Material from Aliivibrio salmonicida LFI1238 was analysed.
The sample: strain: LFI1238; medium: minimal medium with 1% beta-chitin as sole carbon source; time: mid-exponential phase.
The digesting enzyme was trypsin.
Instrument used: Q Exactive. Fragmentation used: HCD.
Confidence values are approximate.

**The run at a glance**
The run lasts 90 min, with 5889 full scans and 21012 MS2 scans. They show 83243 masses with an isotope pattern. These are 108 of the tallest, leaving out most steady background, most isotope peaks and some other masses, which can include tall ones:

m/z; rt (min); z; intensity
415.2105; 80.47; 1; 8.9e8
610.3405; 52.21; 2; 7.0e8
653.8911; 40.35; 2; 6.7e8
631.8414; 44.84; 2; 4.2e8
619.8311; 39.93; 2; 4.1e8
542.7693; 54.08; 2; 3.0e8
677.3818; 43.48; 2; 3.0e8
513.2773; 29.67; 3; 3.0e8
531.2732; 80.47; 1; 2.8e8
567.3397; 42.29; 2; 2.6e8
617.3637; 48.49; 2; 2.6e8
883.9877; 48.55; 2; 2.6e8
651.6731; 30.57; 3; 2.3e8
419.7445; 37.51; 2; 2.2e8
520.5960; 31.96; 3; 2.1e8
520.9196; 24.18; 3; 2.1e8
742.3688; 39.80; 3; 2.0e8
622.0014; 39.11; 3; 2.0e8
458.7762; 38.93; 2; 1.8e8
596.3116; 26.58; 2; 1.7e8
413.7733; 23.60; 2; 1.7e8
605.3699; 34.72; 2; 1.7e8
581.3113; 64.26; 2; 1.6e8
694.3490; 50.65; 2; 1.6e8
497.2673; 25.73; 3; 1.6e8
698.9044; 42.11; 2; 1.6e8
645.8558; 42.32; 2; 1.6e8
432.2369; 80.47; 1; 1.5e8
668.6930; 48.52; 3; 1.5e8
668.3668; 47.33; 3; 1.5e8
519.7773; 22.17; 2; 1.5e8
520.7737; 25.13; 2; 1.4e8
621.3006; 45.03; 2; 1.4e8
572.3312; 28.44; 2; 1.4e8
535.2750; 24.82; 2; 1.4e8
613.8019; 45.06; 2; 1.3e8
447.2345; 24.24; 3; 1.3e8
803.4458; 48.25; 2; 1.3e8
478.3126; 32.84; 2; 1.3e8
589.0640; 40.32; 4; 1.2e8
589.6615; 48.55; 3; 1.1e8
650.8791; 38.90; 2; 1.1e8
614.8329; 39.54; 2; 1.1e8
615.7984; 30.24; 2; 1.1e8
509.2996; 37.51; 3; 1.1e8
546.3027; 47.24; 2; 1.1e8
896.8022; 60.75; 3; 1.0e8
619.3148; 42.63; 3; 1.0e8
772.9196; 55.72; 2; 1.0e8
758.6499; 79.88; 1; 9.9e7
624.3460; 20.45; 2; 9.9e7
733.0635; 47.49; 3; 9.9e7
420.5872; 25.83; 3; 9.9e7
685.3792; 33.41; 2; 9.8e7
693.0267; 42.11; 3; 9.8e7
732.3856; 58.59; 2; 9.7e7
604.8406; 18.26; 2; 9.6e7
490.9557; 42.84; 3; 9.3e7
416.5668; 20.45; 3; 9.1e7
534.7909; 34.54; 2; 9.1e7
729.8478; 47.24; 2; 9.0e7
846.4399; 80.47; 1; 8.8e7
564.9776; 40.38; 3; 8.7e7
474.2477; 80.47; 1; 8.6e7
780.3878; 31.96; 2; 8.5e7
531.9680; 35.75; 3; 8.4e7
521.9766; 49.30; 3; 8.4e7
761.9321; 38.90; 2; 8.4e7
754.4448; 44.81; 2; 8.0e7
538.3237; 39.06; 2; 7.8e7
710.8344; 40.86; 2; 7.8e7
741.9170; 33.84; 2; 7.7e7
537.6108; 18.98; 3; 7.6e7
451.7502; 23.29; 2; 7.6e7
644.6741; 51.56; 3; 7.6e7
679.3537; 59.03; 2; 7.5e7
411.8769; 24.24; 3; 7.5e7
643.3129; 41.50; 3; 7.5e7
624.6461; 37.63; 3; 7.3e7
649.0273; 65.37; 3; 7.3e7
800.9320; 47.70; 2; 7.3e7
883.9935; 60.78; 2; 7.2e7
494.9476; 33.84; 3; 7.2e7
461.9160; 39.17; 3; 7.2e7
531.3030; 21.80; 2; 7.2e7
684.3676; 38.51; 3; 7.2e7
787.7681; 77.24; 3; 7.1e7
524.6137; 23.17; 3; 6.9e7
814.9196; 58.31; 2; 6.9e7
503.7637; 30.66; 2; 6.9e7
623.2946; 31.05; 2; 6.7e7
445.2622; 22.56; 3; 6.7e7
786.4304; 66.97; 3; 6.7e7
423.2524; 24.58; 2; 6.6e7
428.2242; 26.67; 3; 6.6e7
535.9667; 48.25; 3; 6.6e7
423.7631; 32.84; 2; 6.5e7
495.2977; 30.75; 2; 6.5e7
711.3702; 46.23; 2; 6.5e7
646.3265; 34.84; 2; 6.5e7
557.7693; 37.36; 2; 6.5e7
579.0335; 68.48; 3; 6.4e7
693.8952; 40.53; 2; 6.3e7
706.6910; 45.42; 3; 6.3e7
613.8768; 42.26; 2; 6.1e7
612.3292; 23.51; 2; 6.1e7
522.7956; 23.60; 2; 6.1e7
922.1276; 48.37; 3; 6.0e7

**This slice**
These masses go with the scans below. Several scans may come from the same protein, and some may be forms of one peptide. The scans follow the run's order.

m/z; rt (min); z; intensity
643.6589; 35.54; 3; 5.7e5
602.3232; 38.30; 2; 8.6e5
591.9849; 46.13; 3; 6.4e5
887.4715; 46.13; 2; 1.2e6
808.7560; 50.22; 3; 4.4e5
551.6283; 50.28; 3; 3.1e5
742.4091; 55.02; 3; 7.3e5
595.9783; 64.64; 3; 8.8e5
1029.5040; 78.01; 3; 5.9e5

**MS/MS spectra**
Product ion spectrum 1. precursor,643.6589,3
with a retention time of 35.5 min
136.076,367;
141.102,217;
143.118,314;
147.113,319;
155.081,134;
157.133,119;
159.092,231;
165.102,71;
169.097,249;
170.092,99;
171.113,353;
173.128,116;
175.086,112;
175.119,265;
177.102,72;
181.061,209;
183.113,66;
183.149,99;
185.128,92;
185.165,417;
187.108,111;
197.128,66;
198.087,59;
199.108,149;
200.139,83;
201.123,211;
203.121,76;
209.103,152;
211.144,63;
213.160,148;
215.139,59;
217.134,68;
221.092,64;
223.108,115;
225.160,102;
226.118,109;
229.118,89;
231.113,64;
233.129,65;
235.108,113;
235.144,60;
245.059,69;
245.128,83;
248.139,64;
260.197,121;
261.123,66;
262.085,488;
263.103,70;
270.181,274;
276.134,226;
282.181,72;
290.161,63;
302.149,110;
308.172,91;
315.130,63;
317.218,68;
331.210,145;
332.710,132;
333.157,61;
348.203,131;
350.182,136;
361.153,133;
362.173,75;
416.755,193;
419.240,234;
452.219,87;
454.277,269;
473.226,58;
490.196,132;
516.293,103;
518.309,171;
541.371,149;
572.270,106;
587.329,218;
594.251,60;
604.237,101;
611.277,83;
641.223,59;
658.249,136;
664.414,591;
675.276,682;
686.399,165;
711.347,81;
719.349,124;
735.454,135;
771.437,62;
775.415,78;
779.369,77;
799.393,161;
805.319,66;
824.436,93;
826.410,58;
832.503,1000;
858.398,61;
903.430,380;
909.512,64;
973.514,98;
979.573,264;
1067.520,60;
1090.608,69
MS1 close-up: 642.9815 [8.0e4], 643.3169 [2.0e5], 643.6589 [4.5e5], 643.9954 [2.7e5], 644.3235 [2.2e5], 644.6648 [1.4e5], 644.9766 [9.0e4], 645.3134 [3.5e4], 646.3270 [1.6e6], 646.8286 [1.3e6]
Candidates, best first: {"NM[+15.9949]VENAFQFPAPIHAVK": 0.99}
Protein: Threonine synthase (thrC, B6EKY6)
Fragment annotation:
832.503 y8
675.276 b6
664.414 y6
262.085 b2
147.113 y1
454.277 y4
979.573 y9
419.240 internal-APIH
587.329 internal-PAPIHA
416.755 y8++
518.309 internal-PIHAV
658.249 b6-NH3
735.454 y7
361.153 b3
332.710 y6++
490.196 b4
348.203 internal-PIH
516.293 internal-PAPIH
604.237 b5
308.172 internal-HAV
611.277 b6-CH4SO
282.181 internal-API
245.059 b2-NH3
1090.608 y10-NH3
317.218 y3
805.319 b7-NH3
315.130 internal-ENA
333.157 a3
198.087 b2-CH4SO

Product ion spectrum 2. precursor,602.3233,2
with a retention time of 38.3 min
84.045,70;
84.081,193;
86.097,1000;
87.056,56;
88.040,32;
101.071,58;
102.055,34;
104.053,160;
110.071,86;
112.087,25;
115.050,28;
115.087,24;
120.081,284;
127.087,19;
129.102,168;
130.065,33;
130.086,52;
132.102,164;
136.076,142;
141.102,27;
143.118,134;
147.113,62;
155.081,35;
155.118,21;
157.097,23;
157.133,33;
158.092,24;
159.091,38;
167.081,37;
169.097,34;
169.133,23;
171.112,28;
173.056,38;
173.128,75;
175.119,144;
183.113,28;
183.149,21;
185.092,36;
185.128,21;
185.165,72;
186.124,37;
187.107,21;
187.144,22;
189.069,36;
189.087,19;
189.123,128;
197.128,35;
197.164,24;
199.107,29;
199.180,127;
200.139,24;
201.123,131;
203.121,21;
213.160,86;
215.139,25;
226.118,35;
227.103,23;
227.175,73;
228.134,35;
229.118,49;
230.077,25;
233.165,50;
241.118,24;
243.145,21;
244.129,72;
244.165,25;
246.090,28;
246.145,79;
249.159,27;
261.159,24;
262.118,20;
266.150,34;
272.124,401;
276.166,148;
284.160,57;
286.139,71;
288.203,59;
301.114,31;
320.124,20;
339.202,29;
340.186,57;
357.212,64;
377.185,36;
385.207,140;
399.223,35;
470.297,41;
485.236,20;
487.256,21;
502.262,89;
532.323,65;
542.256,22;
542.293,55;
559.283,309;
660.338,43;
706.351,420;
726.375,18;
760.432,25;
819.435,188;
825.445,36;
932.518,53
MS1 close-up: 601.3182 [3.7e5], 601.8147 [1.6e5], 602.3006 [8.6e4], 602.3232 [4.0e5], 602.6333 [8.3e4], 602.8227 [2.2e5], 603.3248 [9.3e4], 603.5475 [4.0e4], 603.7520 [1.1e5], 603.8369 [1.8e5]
Candidates, best first: {"GDVLLFGPETR": 0.99}
Protein: tRNA (cytidine(34)-2'-O)-methyltransferase (yibK, B6EN65)
Fragment annotation:
86.097 imm L/I
706.351 y6
272.124 b3
559.283 y5
120.081 imm F
819.435 y7
276.166 y2
175.119 y1
385.207 b4
199.180 internal-LL-CO
502.262 y4
213.160 internal-VL
227.175 internal-LL
244.129 a3
185.165 internal-VL-CO
84.045 imm E-H2O
357.212 a4
932.518 y8
233.165 internal-LF-CO
173.056 b2
155.081 internal-GP
102.055 imm E
88.040 imm D
199.107 internal-PE-CO
112.087 imm R-NH3
158.092 y1-NH3
261.159 internal-LF
227.103 internal-PE
542.256 y5-NH3
485.236 y4-NH3
127.087 internal-GP-CO

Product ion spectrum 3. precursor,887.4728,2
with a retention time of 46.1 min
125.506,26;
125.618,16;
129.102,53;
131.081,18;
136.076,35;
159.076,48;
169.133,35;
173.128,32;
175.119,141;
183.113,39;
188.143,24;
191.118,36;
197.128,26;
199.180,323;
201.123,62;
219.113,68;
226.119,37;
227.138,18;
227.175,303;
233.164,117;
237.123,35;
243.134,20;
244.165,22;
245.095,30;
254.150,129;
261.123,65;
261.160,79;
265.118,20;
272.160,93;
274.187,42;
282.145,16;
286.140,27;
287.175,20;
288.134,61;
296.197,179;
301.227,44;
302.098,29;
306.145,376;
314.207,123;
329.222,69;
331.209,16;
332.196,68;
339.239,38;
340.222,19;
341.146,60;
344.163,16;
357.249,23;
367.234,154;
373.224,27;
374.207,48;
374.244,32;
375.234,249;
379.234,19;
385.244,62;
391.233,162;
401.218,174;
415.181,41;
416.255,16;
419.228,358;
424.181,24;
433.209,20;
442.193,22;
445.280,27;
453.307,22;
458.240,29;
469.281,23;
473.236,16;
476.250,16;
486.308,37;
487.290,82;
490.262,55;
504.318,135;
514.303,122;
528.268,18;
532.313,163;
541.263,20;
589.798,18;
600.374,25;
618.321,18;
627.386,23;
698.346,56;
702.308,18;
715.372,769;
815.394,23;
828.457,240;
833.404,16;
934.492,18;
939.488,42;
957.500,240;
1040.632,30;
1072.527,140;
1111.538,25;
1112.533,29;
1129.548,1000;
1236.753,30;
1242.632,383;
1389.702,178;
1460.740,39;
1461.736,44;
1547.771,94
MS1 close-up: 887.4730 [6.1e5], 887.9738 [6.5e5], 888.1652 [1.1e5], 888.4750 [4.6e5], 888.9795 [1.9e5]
Candidates, best first: {"ILSAFIGDELPQDTVR": 0.99}
Protein: Threonine synthase (thrC, B6EKY6)
Fragment annotation:
1129.548 y10
715.372 y6
1242.632 y11
306.145 internal-SAF
419.228 internal-LSAF
199.180 a2
227.175 b2
375.234 y3
828.457 y7
957.500 y8
296.197 b3-H2O
1389.702 y12
532.313 b5
367.234 b4-H2O
175.119 y1
1072.527 y9
504.318 a5
254.150 internal-LSA-H2O
314.207 b3
514.303 b5-H2O
233.164 internal-FI-CO
1547.771 y14
272.160 internal-LSA
261.160 internal-FI
219.113 internal-AF
332.196 internal-AFI
385.244 b4
201.123 internal-LS
288.134 internal-SAF-H2O
341.146 internal-PQD
698.346 y6-NH3
490.262 y4
159.076 internal-SA
1461.736 y13 isotope
274.187 y2
939.488 y8-H2O
415.181 internal-IGDE
183.113 internal-LS-H2O
1460.740 y13
226.119 internal-PQ
191.118 internal-AF-CO
173.128 internal-LS-CO
302.098 internal-GDE
1112.533 y10-H2O isotope
286.140 internal-IGD
1111.538 y10-H2O
357.249 a4
627.386 b6-H2O
442.193 internal-PQDT
243.134 internal-EL
541.263 internal-PQDTV
433.209 internal-FIGD
618.321 y5
131.081 internal-SA-CO
473.236 y4-NH3

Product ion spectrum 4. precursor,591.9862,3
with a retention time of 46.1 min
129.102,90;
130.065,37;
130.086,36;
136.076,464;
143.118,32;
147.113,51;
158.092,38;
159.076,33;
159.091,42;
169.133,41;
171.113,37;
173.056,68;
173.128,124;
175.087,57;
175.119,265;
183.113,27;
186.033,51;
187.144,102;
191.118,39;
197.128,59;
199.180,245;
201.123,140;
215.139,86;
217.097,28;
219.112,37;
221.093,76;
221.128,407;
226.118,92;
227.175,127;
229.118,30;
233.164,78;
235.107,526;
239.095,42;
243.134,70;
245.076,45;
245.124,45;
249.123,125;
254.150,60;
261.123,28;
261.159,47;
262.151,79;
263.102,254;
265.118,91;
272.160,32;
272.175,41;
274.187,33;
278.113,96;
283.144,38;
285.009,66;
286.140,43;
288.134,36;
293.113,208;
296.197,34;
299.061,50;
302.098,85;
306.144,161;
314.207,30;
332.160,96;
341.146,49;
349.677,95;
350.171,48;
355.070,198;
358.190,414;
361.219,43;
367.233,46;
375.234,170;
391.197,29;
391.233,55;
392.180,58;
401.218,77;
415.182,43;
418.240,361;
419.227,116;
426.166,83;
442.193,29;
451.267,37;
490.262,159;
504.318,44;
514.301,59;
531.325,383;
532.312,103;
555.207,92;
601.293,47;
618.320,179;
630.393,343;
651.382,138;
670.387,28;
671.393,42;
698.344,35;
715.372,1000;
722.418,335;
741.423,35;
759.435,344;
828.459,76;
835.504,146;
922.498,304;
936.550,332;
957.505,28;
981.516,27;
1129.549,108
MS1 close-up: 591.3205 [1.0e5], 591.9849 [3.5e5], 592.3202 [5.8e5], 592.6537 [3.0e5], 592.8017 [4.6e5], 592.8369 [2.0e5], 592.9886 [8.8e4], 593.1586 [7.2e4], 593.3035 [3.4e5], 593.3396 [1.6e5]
Same neutral mass as scan 3, at another charge and at about the same time. Recurring here: scan 3's y2, y3, y4, y5, y6, y7, y8 and y10.
Candidates, best first: {"ILSAFIGDELPQDTVR": 0.99}
Protein: Threonine synthase (thrC, B6EKY6)
Fragment annotation:
715.372 y6
358.190 y6++
175.119 y1
199.180 a2
618.320 y5
375.234 y3
306.144 internal-SAF
490.262 y4
227.175 b2
419.227 internal-LSAF
1129.549 y10
532.312 b5
349.677 y6-NH3++
302.098 internal-GDE
828.459 y7
254.150 internal-LSA-H2O
514.301 b5-H2O
341.146 internal-PQD
601.293 y5-NH3
367.233 b4-H2O
504.318 a5
415.182 internal-IGDE
286.140 internal-IGD
158.092 y1-NH3
288.134 internal-SAF-H2O
698.344 y6-NH3
296.197 b3-H2O
274.187 y2
272.160 internal-LSA
314.207 b3
442.193 internal-PQDT
957.505 y8
Likely interfering peptide: DFYEVLGVSR, 2+, precursor 592.80. Ions: y2 262.151, b2 263.102, y3 361.219, y4 418.240, b3 426.166, y5 531.325, b4 555.207, y6 630.393, y7 759.435, y8 922.498

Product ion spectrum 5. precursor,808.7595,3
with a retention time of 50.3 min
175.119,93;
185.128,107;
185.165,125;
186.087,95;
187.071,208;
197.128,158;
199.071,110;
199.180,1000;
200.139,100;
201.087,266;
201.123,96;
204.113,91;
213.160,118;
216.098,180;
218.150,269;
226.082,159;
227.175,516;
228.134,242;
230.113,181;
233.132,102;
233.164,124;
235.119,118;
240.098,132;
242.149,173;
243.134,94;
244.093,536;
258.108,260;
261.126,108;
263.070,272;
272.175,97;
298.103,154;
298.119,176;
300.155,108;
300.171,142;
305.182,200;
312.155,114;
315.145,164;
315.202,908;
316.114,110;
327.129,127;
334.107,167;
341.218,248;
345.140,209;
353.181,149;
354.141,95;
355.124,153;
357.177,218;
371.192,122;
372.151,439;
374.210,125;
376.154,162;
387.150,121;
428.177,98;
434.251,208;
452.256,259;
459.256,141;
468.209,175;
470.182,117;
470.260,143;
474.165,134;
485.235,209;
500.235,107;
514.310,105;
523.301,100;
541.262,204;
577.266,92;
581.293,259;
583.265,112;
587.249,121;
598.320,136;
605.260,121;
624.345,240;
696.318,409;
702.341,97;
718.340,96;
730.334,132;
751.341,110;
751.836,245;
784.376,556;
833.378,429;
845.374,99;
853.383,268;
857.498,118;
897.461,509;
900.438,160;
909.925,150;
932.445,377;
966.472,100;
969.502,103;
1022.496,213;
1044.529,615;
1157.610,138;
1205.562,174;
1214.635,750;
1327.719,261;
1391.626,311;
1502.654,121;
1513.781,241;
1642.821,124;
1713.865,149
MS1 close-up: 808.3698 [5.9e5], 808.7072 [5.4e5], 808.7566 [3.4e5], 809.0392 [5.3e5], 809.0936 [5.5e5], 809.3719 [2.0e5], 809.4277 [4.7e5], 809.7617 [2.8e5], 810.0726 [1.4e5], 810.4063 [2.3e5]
Candidates, best first: {"ILNEQLAEGEIGLFLC[+57.0215]TAHPAK": 0.99}
Protein: Threonine synthase (thrC, B6EKY6)
Fragment annotation:
199.180 a2
315.202 y3
1214.635 y11
1044.529 y9
784.376 y7
227.175 b2
897.461 y8
372.151 internal-NEQ
218.150 y2
1327.719 y12
258.108 internal-AEG
581.293 b5-NH3
341.218 b3
1513.781 y14
624.345 y6
357.177 internal-LNE
485.235 internal-LNEQ
434.251 y4-H2O
298.103 internal-EGE-H2O
1713.865 y16
353.181 internal-EQL-H2O
470.260 b4
1157.610 y10
598.320 b5
240.098 internal-AEG-H2O
1642.821 y15
371.192 internal-EQL
387.150 internal-AEGE
470.182 internal-C[+57.0215]TAH
316.114 internal-EGE
300.155 internal-GEI
969.502 y18-NH3++
200.139 y2-H2O
523.301 y5
201.123 y2-NH3
354.141 internal-NEQ-H2O
Likely interfering peptide: TGADM[+15.9949]LLWQGEC[+57.0215]IVHDEFSAK, 3+, precursor 808.37. Ions: b3 230.113, y3 305.182, b4 345.140, b6 605.260, y6 696.318, b7 718.340, y7 833.378, y8 932.445, y10 1205.562, y12 1391.626

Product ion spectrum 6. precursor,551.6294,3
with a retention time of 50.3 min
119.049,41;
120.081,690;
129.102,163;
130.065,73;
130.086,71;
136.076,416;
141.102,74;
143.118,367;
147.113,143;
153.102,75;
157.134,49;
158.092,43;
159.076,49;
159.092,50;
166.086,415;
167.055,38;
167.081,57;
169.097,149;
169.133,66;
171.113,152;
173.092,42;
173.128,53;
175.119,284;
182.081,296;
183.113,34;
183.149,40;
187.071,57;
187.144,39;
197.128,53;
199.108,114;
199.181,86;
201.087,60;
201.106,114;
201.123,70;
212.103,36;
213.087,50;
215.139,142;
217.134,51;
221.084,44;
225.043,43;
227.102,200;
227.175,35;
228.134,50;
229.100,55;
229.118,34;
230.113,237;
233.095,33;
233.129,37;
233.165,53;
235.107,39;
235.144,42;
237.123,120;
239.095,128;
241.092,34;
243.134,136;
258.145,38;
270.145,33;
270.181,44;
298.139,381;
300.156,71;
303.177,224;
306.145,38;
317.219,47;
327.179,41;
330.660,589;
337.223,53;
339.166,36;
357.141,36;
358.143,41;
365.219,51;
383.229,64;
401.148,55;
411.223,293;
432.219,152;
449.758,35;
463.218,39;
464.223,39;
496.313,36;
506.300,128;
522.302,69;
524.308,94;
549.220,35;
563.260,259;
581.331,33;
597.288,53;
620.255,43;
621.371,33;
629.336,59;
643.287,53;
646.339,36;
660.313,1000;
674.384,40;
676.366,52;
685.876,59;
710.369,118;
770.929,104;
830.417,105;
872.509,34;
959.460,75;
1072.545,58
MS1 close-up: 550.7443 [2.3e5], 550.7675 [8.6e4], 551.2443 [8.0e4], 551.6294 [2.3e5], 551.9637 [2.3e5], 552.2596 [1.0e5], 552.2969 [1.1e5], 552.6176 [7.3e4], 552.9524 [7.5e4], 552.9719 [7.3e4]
Candidates, best first: {"GLPAELIEGLPMEQR": 0.99}
Protein: tRNA (cytidine(34)-2'-O)-methyltransferase (yibK, B6EN65)
Fragment annotation:
660.313 y5
330.660 y5++
298.139 internal-PAE
143.118 a2
411.223 internal-LPAE
175.119 y1
563.260 y4
303.177 y2
432.219 y3
171.113 b2
830.417 y7
524.308 internal-PAELI
153.102 b2-H2O
959.460 y8
300.156 internal-IEG
1072.545 y9
643.287 y5-NH3
158.092 y1-NH3
358.143 internal-PME
581.331 b6

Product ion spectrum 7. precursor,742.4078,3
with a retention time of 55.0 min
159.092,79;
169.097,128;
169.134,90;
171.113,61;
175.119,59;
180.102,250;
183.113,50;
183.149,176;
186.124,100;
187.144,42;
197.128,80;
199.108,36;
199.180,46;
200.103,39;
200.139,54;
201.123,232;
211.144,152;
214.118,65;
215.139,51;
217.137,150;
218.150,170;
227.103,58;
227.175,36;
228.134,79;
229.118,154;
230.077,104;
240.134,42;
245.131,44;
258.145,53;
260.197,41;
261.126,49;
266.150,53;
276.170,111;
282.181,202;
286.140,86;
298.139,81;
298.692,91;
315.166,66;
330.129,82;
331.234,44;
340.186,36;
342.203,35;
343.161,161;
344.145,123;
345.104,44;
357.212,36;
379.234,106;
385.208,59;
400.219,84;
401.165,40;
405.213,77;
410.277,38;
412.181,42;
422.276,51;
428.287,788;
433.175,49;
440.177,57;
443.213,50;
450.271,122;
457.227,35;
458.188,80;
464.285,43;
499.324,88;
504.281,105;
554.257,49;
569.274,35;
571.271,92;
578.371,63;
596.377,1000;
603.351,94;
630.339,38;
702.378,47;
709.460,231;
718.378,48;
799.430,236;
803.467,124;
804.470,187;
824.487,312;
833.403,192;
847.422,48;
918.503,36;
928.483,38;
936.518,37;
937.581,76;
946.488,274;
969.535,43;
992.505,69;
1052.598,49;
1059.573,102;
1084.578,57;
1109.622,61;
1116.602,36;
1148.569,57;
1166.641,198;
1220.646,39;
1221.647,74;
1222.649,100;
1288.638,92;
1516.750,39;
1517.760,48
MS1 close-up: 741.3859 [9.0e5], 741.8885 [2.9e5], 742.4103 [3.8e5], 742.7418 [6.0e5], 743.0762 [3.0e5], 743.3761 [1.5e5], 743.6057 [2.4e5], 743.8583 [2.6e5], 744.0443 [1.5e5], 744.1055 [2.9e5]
Candidates, best first: {"FKEVVDDILGGDLDLPAPLAK": 0.99}
Protein: Threonine synthase (thrC, B6EKY6)
Fragment annotation:
596.377 y6
428.287 y4
824.487 y8
946.488 b8
201.123 y2-NH3
709.460 y7
282.181 internal-LPA
1166.641 y12
833.403 b7
183.149 internal-LP-CO
218.150 y2
343.161 internal-LGGD
229.118 internal-EV
211.144 internal-LP
169.097 internal-PA
344.145 internal-DDI
450.271 internal-PAPLA
276.170 b2
379.234 internal-LPAP
504.281 b4
230.077 internal-GGD
1059.573 b9
603.351 b5
1288.638 b12
298.692 y6++
499.324 y5
286.140 internal-GDL
330.129 internal-VDD
228.134 internal-LGG
405.213 b3
1109.622 y11
171.113 internal-LG
200.139 y2-H2O
258.145 internal-KE
266.150 internal-PAP
443.213 internal-EVVD
1052.598 y10
1517.760 b14 isotope
718.378 b6
199.180 internal-IL-CO
331.234 y3
240.134 internal-KE-H2O
401.165 internal-GDLD
1516.750 b14
928.483 b8-H2O
410.277 y4-H2O
227.175 internal-IL
1116.602 b10
357.212 internal-KEV
342.203 internal-DIL
457.227 internal-DDIL

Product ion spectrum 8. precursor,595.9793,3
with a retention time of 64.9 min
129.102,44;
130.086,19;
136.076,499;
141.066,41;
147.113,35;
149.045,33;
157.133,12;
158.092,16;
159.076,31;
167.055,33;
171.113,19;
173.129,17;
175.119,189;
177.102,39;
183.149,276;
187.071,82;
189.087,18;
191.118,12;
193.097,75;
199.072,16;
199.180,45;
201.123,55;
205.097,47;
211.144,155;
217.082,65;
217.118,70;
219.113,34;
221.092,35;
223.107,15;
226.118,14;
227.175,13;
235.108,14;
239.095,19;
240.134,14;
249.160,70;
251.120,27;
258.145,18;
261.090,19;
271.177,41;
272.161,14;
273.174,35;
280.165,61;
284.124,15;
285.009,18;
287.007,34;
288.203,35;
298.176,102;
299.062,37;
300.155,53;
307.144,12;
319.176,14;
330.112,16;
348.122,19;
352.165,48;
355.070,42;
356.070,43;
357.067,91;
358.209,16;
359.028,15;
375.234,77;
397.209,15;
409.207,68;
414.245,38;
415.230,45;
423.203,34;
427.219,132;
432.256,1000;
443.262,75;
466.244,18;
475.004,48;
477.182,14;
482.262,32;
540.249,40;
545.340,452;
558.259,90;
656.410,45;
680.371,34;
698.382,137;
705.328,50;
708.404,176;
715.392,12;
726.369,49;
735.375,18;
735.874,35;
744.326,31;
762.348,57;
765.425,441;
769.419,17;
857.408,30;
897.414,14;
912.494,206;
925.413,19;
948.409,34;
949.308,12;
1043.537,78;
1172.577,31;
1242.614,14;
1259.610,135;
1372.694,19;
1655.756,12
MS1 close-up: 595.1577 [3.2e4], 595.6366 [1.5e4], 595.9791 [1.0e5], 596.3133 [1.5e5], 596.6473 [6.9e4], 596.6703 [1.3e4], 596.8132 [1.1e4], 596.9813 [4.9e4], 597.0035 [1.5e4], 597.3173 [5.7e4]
Candidates, best first: unassigned

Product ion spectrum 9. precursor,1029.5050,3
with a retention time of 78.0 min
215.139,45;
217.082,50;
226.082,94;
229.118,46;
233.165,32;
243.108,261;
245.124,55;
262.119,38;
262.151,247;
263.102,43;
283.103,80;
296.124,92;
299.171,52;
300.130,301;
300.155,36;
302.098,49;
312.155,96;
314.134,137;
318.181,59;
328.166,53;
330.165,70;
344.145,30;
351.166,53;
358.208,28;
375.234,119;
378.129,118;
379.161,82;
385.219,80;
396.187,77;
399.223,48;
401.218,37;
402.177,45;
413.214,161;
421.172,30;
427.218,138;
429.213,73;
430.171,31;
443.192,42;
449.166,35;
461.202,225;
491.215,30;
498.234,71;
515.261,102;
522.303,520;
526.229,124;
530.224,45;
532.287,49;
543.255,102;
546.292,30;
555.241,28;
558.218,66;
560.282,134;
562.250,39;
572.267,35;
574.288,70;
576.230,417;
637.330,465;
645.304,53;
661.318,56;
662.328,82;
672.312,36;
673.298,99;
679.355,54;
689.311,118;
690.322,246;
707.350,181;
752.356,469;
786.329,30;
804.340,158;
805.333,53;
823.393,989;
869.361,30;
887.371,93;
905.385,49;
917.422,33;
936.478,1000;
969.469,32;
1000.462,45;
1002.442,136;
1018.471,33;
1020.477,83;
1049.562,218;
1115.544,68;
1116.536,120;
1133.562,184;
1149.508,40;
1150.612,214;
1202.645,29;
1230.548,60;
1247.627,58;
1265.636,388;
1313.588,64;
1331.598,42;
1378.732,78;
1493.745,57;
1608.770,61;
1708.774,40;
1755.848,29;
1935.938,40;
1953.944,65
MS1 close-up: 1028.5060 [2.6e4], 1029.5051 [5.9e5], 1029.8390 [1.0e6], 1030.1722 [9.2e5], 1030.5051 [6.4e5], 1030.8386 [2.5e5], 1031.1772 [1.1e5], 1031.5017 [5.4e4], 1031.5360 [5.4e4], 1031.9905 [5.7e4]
Candidates, best first: {"NQGLFFPSELPTFDDIDTLLADDFISR": 0.99}
Protein: Threonine synthase (thrC, B6EKY6)
Fragment annotation:
936.478 y8
823.393 y7
522.303 y4
752.356 y6
637.330 y5
576.230 internal-PTFDD
1265.636 y11
300.130 b3
243.108 b2
262.151 y2
690.322 b6-NH3
461.202 internal-FPSE
1049.562 y9
1150.612 y10
1133.562 b10
707.350 b6
413.214 b4
427.218 internal-PSEL
314.134 internal-PSE
560.282 b5
1116.536 b10-NH3
375.234 y3
689.311 internal-PTFDDI
378.129 internal-FDD
543.255 b5-NH3
312.155 internal-SEL-H2O
226.082 b2-NH3
296.124 internal-PSE-H2O
1020.477 b9
283.103 b3-NH3
385.219 a4
1378.732 y12
396.187 b4-NH3
330.165 internal-SEL
1115.544 b10-H2O
1953.944 y17
1608.770 y14
318.181 internal-GLF
1247.627 y11-H2O
1493.745 y13
245.124 y2-NH3
679.355 a6
299.171 internal-QGL
217.082 internal-SE
532.287 a5
302.098 internal-ADD
229.118 internal-DI
215.139 internal-TL
263.102 internal-FD
1708.774 b15
1935.938 y17-H2O
300.155 internal-LAD
449.166 internal-ADDF
491.215 internal-FDDI
344.145 internal-DDI
1755.848 y15
358.208 y3-NH3

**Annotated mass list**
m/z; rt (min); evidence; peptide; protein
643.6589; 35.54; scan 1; NM[+15.9949]VENAFQFPAPIHAVK; thrC
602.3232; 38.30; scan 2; GDVLLFGPETR; yibK
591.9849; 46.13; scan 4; ILSAFIGDELPQDTVR; thrC
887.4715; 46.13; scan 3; ILSAFIGDELPQDTVR; thrC
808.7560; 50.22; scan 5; ILNEQLAEGEIGLFLC[+57.0215]TAHPAK; thrC
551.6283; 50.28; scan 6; GLPAELIEGLPMEQR; yibK
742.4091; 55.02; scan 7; FKEVVDDILGGDLDLPAPLAK; thrC
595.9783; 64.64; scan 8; not assigned; -
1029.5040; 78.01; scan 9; NQGLFFPSELPTFDDIDTLLADDFISR; thrC

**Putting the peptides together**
- Scans 1, 3, 4, 5, 7 and 9: 5 peptides of Threonine synthase (thrC, B6EKY6). These scans cover residues 26-52, 56-88 and 359-401 of its 427 residues.
- Scans 2 and 6: 2 peptides of tRNA (cytidine(34)-2'-O)-methyltransferase (yibK, B6EN65). These scans cover residues 99-124 of its 159 residues.